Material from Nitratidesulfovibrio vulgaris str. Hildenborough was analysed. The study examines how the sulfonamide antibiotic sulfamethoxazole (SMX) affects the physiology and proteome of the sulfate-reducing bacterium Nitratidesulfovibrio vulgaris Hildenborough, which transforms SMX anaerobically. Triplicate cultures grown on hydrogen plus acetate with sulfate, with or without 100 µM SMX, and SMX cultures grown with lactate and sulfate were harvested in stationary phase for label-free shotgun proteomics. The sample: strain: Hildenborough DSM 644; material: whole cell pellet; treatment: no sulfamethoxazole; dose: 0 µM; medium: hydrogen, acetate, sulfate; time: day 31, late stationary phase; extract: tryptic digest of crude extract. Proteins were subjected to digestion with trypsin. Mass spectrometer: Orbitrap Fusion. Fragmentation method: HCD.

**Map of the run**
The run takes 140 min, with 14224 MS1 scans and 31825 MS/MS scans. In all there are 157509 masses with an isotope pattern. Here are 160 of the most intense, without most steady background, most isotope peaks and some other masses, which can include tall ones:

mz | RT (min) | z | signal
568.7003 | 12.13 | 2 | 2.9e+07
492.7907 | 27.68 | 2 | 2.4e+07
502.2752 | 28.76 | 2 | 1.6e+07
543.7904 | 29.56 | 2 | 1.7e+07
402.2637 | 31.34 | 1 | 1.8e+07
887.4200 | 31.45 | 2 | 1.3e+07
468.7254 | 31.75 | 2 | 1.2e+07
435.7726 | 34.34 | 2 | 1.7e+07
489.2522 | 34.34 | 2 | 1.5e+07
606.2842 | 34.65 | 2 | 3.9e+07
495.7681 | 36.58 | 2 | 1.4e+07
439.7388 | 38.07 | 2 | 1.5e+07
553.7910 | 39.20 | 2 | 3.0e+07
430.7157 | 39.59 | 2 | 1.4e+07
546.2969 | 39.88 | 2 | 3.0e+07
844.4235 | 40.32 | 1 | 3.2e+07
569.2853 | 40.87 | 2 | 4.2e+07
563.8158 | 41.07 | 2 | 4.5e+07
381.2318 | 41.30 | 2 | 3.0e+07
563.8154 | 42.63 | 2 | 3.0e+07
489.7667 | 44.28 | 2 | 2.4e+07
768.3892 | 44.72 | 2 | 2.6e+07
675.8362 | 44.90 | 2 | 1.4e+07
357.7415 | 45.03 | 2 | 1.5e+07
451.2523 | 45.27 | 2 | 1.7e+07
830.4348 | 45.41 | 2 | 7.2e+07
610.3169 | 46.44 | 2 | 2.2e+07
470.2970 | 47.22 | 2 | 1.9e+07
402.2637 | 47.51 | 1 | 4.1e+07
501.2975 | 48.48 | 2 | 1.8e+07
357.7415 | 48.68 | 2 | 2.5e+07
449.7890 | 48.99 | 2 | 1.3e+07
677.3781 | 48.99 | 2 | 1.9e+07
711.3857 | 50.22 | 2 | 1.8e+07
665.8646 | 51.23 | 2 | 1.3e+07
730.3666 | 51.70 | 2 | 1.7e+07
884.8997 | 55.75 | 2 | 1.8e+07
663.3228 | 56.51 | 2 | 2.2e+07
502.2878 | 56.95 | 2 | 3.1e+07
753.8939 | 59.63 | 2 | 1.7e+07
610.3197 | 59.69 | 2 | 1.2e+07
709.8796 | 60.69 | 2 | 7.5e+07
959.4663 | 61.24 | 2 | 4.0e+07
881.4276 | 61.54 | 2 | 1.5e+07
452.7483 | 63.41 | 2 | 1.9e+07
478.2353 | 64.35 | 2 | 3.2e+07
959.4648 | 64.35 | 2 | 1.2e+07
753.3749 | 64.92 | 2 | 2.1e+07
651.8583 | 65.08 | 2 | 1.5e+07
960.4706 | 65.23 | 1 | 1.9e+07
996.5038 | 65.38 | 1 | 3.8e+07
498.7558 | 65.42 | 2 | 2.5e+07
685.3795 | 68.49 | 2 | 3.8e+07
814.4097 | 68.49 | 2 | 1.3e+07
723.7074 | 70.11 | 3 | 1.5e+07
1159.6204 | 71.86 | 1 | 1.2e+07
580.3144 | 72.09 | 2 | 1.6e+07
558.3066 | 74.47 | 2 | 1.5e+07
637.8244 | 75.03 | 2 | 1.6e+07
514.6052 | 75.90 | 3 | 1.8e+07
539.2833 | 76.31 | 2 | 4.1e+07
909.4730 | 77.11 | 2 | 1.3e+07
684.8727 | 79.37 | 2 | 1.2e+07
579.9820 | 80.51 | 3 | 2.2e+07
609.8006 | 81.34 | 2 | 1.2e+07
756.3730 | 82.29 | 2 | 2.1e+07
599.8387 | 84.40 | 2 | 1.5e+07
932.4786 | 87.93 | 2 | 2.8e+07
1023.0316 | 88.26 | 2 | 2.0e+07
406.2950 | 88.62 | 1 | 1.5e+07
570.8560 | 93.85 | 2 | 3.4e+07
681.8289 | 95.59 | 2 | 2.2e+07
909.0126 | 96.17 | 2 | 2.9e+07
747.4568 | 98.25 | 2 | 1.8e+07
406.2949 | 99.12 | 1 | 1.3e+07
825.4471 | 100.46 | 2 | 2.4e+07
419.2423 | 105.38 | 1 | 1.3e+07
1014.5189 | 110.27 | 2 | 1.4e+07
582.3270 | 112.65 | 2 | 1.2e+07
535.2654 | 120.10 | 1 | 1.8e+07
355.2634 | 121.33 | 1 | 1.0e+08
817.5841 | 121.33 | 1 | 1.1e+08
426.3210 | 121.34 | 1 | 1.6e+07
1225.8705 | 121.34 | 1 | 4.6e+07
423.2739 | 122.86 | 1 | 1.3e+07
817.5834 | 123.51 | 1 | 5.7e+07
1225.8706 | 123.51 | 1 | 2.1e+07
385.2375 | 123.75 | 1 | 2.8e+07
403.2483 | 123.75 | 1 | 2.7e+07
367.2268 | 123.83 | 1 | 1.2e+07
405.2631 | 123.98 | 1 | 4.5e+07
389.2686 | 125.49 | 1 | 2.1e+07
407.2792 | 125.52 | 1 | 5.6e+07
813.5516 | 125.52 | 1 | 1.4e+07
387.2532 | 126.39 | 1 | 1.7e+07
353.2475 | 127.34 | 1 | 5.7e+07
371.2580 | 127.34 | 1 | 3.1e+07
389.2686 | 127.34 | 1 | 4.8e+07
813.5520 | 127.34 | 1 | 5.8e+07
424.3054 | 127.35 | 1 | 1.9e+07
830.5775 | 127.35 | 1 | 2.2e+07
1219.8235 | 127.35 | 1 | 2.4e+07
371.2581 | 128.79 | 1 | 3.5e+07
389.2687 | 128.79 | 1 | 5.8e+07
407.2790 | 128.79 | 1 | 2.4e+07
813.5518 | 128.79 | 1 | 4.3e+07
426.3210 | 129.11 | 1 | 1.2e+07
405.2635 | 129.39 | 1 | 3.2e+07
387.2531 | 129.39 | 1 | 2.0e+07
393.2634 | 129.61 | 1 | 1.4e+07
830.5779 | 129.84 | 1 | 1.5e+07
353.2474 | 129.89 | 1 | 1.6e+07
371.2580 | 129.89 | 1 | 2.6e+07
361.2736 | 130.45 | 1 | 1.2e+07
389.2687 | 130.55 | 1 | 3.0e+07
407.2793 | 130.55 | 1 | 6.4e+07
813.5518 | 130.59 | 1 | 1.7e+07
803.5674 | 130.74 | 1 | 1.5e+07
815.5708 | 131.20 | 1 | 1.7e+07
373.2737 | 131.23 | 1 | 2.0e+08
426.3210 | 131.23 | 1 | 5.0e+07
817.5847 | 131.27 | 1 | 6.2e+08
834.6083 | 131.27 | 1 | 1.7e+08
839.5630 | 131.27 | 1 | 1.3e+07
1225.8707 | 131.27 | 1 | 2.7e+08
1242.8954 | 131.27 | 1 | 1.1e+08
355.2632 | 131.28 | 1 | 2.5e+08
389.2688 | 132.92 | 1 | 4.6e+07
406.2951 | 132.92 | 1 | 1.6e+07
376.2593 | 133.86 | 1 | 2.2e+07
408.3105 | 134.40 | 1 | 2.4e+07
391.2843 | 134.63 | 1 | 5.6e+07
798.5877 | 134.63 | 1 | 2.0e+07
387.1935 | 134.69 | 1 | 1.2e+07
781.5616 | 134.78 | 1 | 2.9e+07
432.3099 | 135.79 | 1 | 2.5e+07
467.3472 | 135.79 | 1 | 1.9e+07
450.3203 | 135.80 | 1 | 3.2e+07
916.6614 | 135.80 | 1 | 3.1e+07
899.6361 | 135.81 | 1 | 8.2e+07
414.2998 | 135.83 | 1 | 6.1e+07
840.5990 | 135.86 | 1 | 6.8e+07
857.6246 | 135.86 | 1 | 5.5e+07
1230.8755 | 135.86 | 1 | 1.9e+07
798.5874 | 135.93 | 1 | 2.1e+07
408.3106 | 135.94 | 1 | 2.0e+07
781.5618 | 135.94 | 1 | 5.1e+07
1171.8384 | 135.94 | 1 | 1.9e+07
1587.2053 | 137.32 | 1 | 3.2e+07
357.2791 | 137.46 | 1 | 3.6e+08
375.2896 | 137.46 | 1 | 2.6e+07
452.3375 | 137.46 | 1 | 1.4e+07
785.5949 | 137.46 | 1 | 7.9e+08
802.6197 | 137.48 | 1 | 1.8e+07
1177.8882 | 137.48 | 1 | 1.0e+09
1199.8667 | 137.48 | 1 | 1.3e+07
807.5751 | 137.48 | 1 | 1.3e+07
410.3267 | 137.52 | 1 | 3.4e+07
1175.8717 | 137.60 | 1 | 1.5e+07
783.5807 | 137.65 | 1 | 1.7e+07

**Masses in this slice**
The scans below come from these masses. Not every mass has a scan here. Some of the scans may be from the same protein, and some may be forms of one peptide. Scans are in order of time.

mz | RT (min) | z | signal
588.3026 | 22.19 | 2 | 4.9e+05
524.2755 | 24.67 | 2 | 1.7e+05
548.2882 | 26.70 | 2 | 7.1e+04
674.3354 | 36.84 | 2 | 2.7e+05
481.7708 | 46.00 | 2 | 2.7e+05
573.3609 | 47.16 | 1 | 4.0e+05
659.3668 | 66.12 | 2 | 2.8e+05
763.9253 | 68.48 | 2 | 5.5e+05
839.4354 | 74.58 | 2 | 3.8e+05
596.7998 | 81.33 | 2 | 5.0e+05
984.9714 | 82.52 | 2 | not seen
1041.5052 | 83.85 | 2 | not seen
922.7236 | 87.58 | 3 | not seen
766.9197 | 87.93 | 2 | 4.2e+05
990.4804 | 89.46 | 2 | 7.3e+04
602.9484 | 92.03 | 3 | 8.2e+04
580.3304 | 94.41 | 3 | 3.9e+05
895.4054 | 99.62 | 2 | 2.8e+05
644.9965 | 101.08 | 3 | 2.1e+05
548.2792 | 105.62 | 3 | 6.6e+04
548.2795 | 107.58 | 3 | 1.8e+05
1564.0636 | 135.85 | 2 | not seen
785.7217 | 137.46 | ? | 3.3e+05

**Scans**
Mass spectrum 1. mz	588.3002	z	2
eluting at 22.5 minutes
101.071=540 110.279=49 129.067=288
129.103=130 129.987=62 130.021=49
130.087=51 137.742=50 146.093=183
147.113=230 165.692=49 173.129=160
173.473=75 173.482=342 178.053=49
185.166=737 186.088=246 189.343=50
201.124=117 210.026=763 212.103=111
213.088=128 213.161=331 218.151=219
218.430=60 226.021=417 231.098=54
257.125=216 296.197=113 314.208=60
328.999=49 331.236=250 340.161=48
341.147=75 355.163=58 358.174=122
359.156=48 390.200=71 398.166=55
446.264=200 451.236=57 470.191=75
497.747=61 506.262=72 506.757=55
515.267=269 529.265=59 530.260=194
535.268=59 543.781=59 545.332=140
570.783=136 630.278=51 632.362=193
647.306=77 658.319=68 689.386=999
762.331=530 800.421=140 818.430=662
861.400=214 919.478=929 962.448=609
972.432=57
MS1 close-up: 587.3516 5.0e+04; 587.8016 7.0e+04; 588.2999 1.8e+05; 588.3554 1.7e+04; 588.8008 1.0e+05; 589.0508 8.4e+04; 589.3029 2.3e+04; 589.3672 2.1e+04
Annotated peaks: 147.11 y1 | 218.15 y2 | 331.24 y3 | 446.26 y4 | 545.33 y5 | 632.36 y6 | 689.39 y7 | 818.43 y8 | 919.48 y9 | 129.07 b2 | 257.13 b3 | 358.17 b4 | 129.10 y1-H2O | 130.09 y1-NH3 | 201.12 y2-NH3 | 314.21 y3-NH3 | 800.42 y8-H2O | 451.24 y9-H2O²⁺ | 515.27 y10-H2O²⁺ | 543.78 y11-H2O²⁺ | 340.16 b4-H2O | 341.15 b4-NH3 | 470.19 b5-NH3 | 101.07 a2 | 186.09 GQ internal | 213.09 TE-H2O internal | 231.10 TE internal | 359.16 QTE internal
Peptide candidates:
  AGQTEGSVDLAK - 0.99
Protein: Riboflavin biosynthesis protein RibBA (ribAB, Q72CT4)

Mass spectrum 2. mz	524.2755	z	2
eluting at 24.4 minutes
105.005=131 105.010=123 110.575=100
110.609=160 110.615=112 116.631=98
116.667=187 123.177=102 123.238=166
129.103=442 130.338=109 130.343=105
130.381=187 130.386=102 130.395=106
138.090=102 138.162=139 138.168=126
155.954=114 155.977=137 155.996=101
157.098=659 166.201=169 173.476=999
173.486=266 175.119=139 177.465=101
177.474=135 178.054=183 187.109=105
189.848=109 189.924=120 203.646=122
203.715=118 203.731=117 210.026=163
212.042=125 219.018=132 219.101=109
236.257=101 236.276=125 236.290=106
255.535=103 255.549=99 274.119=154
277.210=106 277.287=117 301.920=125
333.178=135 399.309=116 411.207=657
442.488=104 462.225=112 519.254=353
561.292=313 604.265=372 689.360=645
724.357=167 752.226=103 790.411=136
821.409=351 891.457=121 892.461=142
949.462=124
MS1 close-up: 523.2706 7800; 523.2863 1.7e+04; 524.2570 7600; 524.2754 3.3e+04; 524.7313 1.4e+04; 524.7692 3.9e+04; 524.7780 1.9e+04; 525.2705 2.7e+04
Annotated peaks: 175.12 y1 | 519.25 y5 | 689.36 y7 | 790.41 y8 | 891.46 y9 | 157.10 b2 | 129.10 a2
Peptide candidates:
  GVTTGISAADR - 0.99
Protein: Riboflavin biosynthesis protein RibBA (ribAB, Q72CT4)

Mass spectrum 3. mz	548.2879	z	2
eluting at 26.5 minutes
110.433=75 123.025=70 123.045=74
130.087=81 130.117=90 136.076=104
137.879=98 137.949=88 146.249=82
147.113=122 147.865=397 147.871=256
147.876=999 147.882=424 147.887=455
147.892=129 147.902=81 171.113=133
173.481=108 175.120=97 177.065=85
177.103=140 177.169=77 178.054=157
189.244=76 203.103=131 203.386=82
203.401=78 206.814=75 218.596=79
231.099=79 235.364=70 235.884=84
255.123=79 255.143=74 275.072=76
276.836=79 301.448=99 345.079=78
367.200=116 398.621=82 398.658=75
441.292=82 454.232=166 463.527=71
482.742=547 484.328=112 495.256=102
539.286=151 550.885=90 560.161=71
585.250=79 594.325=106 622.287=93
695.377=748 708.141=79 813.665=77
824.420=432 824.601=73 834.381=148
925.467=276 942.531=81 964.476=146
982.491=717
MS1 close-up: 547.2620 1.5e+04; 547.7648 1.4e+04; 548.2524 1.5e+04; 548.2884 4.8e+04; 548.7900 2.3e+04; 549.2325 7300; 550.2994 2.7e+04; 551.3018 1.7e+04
Annotated peaks: 147.11 y1 | 367.20 y3 | 495.26 y4 | 594.33 y5 | 695.38 y6 | 824.42 y7 | 925.47 y8 | 982.49 y9 | 171.11 b2 | 130.09 y1-NH3 | 454.23 y8-H2O²⁺ | 964.48 y9-H2O | 482.74 y9-H2O²⁺ | 539.29 precursor-H2O²⁺ | 136.08 Imm-Y
Peptide candidates:
  LGTETVQGYK - 0.99
Protein: DUF4412 domain-containing protein (Dvul_2378, A0A0H3AAN7)

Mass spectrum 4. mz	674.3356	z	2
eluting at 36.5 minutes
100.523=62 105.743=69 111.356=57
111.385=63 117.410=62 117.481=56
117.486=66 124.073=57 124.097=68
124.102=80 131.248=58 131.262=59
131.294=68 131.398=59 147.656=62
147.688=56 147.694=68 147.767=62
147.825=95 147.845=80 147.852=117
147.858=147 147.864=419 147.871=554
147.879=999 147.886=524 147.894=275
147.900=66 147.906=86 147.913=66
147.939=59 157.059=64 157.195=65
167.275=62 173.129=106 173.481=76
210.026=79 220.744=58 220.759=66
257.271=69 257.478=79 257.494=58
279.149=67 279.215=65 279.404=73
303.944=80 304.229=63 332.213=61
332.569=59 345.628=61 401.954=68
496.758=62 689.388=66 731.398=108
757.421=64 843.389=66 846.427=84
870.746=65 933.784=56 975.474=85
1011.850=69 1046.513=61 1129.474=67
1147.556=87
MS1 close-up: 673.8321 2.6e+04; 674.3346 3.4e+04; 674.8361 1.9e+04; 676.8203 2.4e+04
Annotated peaks: 731.40 y7 | 846.43 y8 | 975.47 y9 | 1046.51 y10 | 1147.56 y11 | 173.13 a2
Peptide candidates:
  VTTAEDGLDGLEK - 0.90
Protein: Chemotaxis protein CheY (cheY-2, Q72AC4)

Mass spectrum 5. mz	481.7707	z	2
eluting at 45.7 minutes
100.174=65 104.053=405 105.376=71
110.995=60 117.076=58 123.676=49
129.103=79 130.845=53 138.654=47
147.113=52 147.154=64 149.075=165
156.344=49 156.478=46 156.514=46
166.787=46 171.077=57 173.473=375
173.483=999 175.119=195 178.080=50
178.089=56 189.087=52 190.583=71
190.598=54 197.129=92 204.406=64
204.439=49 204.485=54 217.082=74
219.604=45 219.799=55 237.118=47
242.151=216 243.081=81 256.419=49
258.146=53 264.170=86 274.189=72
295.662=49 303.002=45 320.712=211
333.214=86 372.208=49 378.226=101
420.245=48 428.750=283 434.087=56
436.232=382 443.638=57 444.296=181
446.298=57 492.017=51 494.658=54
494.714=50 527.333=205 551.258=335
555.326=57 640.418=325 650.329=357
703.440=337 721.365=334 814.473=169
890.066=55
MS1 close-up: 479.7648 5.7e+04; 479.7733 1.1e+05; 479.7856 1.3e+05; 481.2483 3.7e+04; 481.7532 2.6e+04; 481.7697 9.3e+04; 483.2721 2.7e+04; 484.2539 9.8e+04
Annotated peaks: 147.11 y1 | 333.21 y3 | 446.30 y4 | 703.44 y7 | 129.10 y1-H2O | 814.47 y8-NH3 | 243.08 b2-NH3 | 104.05 Imm-M
Peptide candidates:
  MQSGLLSVK - 0.90
Protein: Riboflavin biosynthesis protein RibBA (ribAB, Q72CT4)
Likely interfering peptide: GALAVDGGFR [z=2] - 175.12 y1 | 242.15 b3 | 436.23 y4 | 551.26 y5 | 650.33 y6 | 721.37 y7

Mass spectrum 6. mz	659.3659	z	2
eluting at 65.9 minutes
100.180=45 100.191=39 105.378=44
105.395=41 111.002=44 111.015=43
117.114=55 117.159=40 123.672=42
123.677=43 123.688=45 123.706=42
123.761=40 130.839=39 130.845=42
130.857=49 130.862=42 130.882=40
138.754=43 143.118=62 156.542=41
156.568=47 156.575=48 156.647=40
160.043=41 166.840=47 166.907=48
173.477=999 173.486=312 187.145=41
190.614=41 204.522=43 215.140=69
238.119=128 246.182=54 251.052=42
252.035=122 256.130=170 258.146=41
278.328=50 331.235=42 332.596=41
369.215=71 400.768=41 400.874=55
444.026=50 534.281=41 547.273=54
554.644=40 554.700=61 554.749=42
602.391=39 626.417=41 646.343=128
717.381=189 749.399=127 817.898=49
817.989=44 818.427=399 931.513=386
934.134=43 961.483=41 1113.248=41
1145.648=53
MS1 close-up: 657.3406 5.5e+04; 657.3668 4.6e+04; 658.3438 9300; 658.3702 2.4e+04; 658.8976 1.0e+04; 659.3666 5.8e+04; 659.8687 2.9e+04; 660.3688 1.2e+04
Annotated peaks: 246.18 y2 | 547.27 y5 | 646.34 y6 | 717.38 y7 | 818.43 y8 | 931.51 y9 | 1145.65 y11 | 256.13 b3-H2O | 369.22 b4-H2O
Peptide candidates:
  ATTILTAVADDVK - 0.99
Protein: Riboflavin biosynthesis protein RibBA (ribAB, Q72CT4)

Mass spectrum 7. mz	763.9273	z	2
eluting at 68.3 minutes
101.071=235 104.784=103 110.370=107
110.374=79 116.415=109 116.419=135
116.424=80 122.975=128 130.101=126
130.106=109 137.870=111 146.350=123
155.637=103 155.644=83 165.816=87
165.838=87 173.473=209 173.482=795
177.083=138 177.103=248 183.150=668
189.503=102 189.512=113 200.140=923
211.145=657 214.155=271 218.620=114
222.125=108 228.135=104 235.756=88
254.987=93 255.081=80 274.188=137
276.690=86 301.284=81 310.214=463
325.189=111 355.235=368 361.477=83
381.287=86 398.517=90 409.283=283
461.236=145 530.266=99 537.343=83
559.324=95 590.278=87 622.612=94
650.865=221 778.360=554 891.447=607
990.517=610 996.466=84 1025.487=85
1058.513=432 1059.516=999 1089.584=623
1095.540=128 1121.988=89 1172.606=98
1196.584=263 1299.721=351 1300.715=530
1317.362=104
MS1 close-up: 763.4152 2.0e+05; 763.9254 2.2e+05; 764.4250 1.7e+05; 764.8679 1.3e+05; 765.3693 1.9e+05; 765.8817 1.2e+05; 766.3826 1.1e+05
Annotated peaks: 461.24 y4 | 590.28 y5 | 778.36 y7 | 891.45 y8 | 990.52 y9 | 1089.58 y10 | 1299.72 y12 | 228.14 b2 | 325.19 b3 | 537.34 b5 | 200.14 a2 | 310.21 PIV internal | 409.28 PIVV internal | 101.07 Imm-Q | 1300.72 y12 13C
Peptide candidates:
  NLPIVVLSTEGQEK - 0.99
Protein: Chemotaxis protein CheY (cheY-2, Q72AC4)

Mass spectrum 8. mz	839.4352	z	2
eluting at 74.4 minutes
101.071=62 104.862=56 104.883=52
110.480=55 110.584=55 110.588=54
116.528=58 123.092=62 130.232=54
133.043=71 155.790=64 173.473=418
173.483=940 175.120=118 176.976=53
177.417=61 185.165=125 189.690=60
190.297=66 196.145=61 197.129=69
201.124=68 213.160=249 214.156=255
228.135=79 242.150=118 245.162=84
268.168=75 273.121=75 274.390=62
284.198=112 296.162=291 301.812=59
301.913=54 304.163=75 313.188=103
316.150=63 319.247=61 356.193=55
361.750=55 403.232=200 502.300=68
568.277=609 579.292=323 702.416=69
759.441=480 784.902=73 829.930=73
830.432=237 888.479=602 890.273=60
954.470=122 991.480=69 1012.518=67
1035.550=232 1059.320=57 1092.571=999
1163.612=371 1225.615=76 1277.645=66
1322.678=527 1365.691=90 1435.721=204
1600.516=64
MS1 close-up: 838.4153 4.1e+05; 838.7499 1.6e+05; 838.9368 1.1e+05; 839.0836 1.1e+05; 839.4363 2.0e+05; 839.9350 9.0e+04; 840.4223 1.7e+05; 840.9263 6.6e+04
Annotated peaks: 175.12 y1 | 304.16 y2 | 403.23 y3 | 502.30 y4 | 702.42 y6 | 759.44 y7 | 888.48 y8 | 1035.55 y9 | 1092.57 y10 | 1163.61 y11 | 1277.65 y12 | 1435.72 y14 | 242.15 b2 | 313.19 b3 | 296.16 b3-NH3 | 568.28 b6-NH3 | 101.07 a1 | 214.16 a2 | 829.93 precursor-H2O²⁺ | 185.17 IV-CO internal | 201.12 SI internal | 213.16 IV internal | 273.12 ASN internal | 830.43 precursor-H2O²⁺ 13C
Peptide candidates:
  QIASNAGFEGSIVVER via the M+1 peak - 0.90
Protein: Chaperonin GroEL (groEL, Q72AL6)

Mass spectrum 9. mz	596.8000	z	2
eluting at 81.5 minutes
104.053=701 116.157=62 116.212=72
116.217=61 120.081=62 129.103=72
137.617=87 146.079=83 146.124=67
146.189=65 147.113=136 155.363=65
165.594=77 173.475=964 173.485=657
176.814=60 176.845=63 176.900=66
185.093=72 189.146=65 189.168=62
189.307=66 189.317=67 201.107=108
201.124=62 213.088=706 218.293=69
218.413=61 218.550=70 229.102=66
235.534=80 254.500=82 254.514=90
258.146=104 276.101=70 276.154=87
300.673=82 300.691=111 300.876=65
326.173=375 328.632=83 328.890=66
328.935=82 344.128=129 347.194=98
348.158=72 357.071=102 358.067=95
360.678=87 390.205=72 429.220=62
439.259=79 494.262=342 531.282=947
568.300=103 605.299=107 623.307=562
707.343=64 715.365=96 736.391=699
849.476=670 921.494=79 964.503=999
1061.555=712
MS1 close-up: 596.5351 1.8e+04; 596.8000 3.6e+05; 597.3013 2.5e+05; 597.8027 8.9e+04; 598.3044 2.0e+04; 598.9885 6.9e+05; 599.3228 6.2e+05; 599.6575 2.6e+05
Annotated peaks: 147.11 y1 | 276.15 y2 | 347.19 y3 | 494.26 y4 | 623.31 y5 | 736.39 y6 | 849.48 y7 | 964.50 y8 | 1061.56 y9 | 531.28 y9²⁺ | 229.10 b2 | 344.13 b3 | 129.10 y1-H2O | 258.15 y2-H2O | 605.30 y5-H2O | 201.11 a2 | 185.09 PD-CO internal | 213.09 PD internal | 326.17 PDL internal | 348.16 EFA internal | 390.21 IEF internal | 439.26 PDLI internal | 568.30 PDLIE internal | 715.37 PDLIEF internal | 104.05 Imm-M | 120.08 Imm-F
Peptide candidates:
  MPDLIEFAEK - 0.99
Protein: Riboflavin biosynthesis protein RibBA (ribAB, Q72CT4)

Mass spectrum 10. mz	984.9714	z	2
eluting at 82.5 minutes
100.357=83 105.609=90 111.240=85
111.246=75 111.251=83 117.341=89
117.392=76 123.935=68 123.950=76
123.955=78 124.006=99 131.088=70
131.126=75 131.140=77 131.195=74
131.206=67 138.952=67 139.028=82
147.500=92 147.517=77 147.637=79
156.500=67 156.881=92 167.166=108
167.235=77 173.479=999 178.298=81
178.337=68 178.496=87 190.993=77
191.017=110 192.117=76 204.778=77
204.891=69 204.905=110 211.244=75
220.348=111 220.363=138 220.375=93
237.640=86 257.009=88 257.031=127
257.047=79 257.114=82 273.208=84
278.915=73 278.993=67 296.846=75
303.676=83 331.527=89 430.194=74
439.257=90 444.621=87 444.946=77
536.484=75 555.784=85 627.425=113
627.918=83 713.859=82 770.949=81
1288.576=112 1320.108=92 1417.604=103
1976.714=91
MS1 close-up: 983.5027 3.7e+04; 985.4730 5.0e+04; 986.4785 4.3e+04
Annotated peaks: 1288.58 y10 | 1417.60 y11 | 439.26 b4
Peptide candidates:
  VPIELESC(cam)AFNEEYLR - 0.60
  something else - 0.40
Protein: Riboflavin biosynthesis protein RibBA (ribAB, Q72CT4), if the peptide is right

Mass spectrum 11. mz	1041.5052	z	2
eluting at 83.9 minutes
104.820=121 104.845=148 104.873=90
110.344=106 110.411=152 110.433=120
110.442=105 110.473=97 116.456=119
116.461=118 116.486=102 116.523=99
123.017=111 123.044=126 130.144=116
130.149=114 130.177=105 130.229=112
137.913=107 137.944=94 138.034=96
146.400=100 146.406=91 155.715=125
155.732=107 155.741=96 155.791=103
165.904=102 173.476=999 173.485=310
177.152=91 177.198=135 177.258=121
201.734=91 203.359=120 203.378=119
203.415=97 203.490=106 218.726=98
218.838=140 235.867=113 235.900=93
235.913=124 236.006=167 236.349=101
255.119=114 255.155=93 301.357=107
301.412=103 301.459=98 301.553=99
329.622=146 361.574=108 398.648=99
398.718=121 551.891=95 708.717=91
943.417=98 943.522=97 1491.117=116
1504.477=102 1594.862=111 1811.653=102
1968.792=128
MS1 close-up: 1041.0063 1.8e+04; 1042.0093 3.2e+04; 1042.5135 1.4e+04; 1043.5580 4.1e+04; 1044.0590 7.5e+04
Annotated peaks: no ion series assigned
Peptide candidates: unassigned

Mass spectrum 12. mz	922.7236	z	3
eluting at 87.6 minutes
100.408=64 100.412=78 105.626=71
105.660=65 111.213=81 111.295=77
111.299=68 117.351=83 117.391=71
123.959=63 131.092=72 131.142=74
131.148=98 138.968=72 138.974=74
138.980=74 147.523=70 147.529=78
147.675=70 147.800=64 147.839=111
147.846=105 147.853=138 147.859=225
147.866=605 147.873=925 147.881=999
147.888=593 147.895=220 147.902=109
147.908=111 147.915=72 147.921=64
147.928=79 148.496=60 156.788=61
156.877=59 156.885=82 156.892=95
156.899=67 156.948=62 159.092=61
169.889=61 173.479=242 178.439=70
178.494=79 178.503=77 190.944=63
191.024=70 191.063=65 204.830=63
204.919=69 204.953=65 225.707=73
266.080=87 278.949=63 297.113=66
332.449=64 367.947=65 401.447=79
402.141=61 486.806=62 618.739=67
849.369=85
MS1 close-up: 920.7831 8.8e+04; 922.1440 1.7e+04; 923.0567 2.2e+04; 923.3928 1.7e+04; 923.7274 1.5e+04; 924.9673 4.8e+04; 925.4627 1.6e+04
Annotated peaks: no ion series assigned
Peptide candidates: no peptide assigned

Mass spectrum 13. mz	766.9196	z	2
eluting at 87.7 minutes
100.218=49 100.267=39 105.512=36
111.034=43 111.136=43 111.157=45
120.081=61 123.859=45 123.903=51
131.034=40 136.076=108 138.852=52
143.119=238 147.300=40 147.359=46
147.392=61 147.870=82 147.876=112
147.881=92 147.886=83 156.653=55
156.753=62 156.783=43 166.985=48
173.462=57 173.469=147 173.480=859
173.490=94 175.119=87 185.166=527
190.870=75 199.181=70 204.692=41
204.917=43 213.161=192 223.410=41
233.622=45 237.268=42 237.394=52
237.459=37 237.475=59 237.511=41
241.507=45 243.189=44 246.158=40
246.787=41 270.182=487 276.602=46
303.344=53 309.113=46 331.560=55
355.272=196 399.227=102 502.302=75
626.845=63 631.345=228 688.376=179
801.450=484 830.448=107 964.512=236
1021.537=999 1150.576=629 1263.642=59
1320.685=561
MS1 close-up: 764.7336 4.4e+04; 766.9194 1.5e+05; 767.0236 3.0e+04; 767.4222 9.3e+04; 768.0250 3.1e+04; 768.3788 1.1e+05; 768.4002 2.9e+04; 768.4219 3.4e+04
Annotated peaks: 175.12 y1 | 502.30 y4 | 631.35 y5 | 801.45 y7 | 964.51 y8 | 1021.54 y9 | 1150.58 y10 | 1320.69 y12 | 213.16 b2 | 270.18 b3 | 185.17 a2 | 399.23 VGLE internal | 136.08 Imm-Y
Peptide candidates:
  IVGLEGYGIEVVER - 0.99
Protein: Riboflavin biosynthesis protein RibBA (ribAB, Q72CT4)

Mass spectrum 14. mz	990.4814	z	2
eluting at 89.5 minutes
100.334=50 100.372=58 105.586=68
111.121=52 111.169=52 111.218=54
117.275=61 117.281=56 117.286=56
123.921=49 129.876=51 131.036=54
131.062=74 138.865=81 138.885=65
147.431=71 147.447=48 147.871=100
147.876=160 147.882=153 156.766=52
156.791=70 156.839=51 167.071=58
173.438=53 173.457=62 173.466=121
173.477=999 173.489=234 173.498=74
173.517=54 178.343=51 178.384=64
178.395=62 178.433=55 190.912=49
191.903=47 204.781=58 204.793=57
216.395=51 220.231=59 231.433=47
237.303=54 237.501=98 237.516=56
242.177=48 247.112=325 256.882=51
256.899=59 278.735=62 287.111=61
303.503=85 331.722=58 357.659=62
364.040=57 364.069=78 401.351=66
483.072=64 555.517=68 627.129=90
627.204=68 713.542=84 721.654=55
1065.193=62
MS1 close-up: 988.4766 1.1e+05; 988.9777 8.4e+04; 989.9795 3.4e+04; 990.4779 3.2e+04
Annotated peaks: no ion series assigned
Peptide candidates: no reliable match

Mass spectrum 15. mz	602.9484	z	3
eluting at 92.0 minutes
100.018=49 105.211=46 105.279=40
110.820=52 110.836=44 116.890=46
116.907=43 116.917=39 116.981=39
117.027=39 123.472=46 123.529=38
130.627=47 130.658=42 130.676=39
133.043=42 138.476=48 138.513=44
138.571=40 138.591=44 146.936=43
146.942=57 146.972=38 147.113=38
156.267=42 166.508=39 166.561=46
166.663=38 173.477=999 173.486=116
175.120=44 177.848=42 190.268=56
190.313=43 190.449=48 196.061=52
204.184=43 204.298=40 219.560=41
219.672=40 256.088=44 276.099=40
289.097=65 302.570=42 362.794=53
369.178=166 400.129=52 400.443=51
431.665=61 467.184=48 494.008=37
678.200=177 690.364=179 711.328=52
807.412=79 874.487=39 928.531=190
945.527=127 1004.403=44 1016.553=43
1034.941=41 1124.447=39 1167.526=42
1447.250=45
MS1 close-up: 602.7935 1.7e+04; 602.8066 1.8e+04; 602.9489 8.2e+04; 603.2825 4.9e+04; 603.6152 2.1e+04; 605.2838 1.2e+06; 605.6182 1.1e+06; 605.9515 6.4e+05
Annotated peaks: 147.11 y1 | 690.36 y6 | 874.49 y8 | 945.53 y9 | 1016.55 y10 | 678.20 b6 | 1004.40 b10 | 133.04 a1
Peptide candidates:
  C(cam)DC(cam)GGQLAAALC(cam)QIAAK - 0.90
Protein: Riboflavin biosynthesis protein RibBA (ribAB, Q72CT4)

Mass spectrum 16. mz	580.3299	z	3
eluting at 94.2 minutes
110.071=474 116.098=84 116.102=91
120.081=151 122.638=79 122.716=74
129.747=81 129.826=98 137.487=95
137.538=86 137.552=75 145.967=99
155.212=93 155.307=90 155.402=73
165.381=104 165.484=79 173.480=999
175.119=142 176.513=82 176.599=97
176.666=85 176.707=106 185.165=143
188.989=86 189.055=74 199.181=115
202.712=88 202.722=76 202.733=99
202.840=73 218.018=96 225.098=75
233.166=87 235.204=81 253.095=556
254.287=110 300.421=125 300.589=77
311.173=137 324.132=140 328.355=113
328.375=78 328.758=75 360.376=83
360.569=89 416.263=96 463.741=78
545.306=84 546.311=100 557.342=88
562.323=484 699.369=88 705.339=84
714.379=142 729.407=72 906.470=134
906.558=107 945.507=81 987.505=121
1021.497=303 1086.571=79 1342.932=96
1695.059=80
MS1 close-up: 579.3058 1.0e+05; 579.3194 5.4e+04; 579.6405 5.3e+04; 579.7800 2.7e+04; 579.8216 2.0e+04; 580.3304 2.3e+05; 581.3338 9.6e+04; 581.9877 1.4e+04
Annotated peaks: no ion series assigned
Peptide candidates: no peptide assigned

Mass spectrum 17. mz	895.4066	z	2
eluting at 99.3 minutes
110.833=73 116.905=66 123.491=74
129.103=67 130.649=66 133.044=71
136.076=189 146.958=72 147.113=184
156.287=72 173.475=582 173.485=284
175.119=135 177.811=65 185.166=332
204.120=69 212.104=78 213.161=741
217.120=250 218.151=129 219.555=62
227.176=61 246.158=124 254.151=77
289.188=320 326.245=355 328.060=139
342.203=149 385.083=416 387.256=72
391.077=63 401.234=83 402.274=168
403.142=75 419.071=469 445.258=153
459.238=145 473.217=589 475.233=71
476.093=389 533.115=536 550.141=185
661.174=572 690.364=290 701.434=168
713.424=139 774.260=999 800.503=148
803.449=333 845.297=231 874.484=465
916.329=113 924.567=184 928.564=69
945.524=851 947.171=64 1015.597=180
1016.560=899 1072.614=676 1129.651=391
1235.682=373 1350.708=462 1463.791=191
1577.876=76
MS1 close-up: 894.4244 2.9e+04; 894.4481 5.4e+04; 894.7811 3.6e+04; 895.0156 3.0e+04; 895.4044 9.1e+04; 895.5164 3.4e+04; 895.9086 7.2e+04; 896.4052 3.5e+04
Compared with scan 15, the neutral mass is about 17.02 Da lighter. Recurring here: that scan's y1, y6, y8, y9 and y10. Shifted by that mass: scan 15's b6 to 661.17.
Annotated peaks: 147.11 y1 | 218.15 y2 | 289.19 y3 | 402.27 y4 | 690.36 y6 | 803.45 y7 | 874.48 y8 | 945.52 y9 | 1016.56 y10 | 1129.65 y11 | 419.07 b3 | 476.09 b4 | 533.12 b5 | 661.17 b6 | 774.26 b7 | 845.30 b8 | 916.33 b9 | 129.10 y1-H2O | 391.08 a3 | 403.14 C(cam)GGQ internal | 473.22 ALC(cam)Q internal | 133.04 Imm-C(cam)
Peptide candidates:
  C(pyrocam)DC(cam)GGQLAAALC(cam)QIAAK - 0.75
  something else - 0.25
Protein: Riboflavin biosynthesis protein RibBA (ribAB, Q72CT4), if the peptide is right

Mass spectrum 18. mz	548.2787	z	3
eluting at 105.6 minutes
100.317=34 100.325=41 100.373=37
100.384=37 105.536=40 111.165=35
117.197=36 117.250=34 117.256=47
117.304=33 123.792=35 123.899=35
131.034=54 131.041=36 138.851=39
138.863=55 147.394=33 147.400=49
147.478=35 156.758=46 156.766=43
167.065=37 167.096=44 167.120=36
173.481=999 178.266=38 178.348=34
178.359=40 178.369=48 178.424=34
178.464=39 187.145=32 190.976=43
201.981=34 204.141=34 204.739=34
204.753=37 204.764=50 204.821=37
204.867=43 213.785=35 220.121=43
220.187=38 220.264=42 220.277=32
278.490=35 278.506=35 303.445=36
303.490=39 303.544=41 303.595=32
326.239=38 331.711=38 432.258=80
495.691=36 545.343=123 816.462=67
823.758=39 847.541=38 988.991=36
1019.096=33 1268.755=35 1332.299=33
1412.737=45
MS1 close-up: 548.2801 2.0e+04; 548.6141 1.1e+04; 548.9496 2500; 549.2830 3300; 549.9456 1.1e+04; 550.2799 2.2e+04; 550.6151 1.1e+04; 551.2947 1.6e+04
Annotated peaks: 432.26 y4 | 545.34 y5 | 816.46 y8
Peptide candidates:
  VHSEC(cam)LTGDVLGSLR - 0.60
  something else - 0.40
Protein: Riboflavin biosynthesis protein RibBA (ribAB, Q72CT4), if the peptide is right

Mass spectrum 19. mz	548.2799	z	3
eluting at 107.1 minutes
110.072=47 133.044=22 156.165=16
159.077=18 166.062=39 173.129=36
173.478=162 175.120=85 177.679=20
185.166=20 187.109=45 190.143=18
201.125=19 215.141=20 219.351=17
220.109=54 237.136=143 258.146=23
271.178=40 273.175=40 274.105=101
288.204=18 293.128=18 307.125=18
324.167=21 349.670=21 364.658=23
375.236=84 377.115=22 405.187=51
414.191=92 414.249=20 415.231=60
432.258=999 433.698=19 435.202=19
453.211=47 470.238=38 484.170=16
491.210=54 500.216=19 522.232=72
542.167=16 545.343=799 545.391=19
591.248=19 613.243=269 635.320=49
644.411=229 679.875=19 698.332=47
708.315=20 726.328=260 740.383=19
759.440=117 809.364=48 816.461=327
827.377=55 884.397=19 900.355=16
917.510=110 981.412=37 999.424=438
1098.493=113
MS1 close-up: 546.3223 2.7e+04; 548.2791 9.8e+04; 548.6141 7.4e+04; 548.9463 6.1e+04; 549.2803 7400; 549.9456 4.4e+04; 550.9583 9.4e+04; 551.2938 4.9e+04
Annotated peaks: 175.12 y1 | 288.20 y2 | 375.24 y3 | 432.26 y4 | 545.34 y5 | 273.18 y5²⁺ | 644.41 y6 | 759.44 y7 | 816.46 y8 | 917.51 y9 | 237.14 b2 | 324.17 b3 | 453.21 b4 | 613.24 b5 | 307.13 b5²⁺ | 726.33 b6 | 827.38 b7 | 414.19 b7²⁺ | 884.40 b8 | 999.42 b9 | 500.22 b9²⁺ | 1098.49 b10 | 271.18 y2-NH3 | 414.25 y4-H2O | 415.23 y4-NH3 | 435.20 b4-H2O | 708.32 b6-H2O | 809.36 b7-H2O | 405.19 b7-H2O²⁺ | 433.70 b8-H2O²⁺ | 981.41 b9-H2O | 491.21 b9-H2O²⁺ | 698.33 a6 | 159.08 TG internal | 173.13 SL-CO internal | 201.13 SL internal | 215.14 LT internal | 258.15 LGS internal | 274.11 TGD internal | 377.12 SEC(cam) internal | 110.07 Imm-H | 133.04 Imm-C(cam)
Peptide candidates:
  VHSEC(cam)LTGDVLGSLR - 0.99
Protein: Riboflavin biosynthesis protein RibBA (ribAB, Q72CT4)

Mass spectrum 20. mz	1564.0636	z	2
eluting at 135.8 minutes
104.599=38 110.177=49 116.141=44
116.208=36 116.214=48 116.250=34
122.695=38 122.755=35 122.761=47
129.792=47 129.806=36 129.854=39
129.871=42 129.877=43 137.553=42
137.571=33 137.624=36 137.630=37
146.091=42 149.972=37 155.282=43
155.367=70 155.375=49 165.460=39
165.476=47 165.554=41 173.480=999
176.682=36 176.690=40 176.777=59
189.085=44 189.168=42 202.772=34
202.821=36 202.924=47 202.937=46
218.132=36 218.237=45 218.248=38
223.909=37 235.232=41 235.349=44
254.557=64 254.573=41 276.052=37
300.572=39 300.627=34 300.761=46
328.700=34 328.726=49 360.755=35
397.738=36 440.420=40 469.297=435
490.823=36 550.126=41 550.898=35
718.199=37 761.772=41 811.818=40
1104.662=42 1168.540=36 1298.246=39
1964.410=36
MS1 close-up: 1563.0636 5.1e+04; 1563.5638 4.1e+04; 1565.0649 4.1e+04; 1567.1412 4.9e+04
Annotated peaks: no ion series assigned
Peptide candidates: no confident match

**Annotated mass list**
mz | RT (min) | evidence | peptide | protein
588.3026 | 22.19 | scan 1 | AGQTEGSVDLAK | ribAB
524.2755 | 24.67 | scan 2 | GVTTGISAADR | ribAB
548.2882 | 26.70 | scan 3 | LGTETVQGYK | DUF4412 domain-containing protein (A0A0H3AAN7)
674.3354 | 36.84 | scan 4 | VTTAEDGLDGLEK | cheY-2
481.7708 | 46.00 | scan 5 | MQSGLLSVK | ribAB
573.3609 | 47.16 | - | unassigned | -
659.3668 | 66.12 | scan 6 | ATTILTAVADDVK | ribAB
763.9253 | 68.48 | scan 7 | NLPIVVLSTEGQEK | cheY-2
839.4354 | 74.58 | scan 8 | QIASNAGFEGSIVVER via the M+1 peak | groEL
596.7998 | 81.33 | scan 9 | MPDLIEFAEK | ribAB
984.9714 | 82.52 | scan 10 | VPIELESC(cam)AFNEEYLR (uncertain) | ribAB, if the peptide is right
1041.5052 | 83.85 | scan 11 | unassigned | -
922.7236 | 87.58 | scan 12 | unassigned | -
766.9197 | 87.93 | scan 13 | IVGLEGYGIEVVER | ribAB
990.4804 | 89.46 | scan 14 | unassigned | -
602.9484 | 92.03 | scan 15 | C(cam)DC(cam)GGQLAAALC(cam)QIAAK | ribAB
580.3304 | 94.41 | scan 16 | unassigned | -
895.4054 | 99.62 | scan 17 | C(pyrocam)DC(cam)GGQLAAALC(cam)QIAAK (uncertain) | ribAB, if the peptide is right
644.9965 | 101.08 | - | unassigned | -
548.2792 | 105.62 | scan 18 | VHSEC(cam)LTGDVLGSLR (uncertain) | ribAB, if the peptide is right
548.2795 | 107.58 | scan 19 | VHSEC(cam)LTGDVLGSLR | ribAB
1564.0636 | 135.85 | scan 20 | unassigned | -
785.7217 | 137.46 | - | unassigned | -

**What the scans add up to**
- Scans 1, 2, 5, 6, 9, 13, 15 and 19: 8 peptides of Riboflavin biosynthesis protein RibBA (ribAB, Q72CT4). These scans cover residues 94-117, 141-152, 175-184, 200-208, 254-285 and 359-372 of its 409 residues. Scans 10, 17 and 18 may belong here too.
- Scans 4 and 7: 2 peptides of Chemotaxis protein CheY (cheY-2, Q72AC4). These scans cover residues 29-41 and 77-90 of its 122 residues.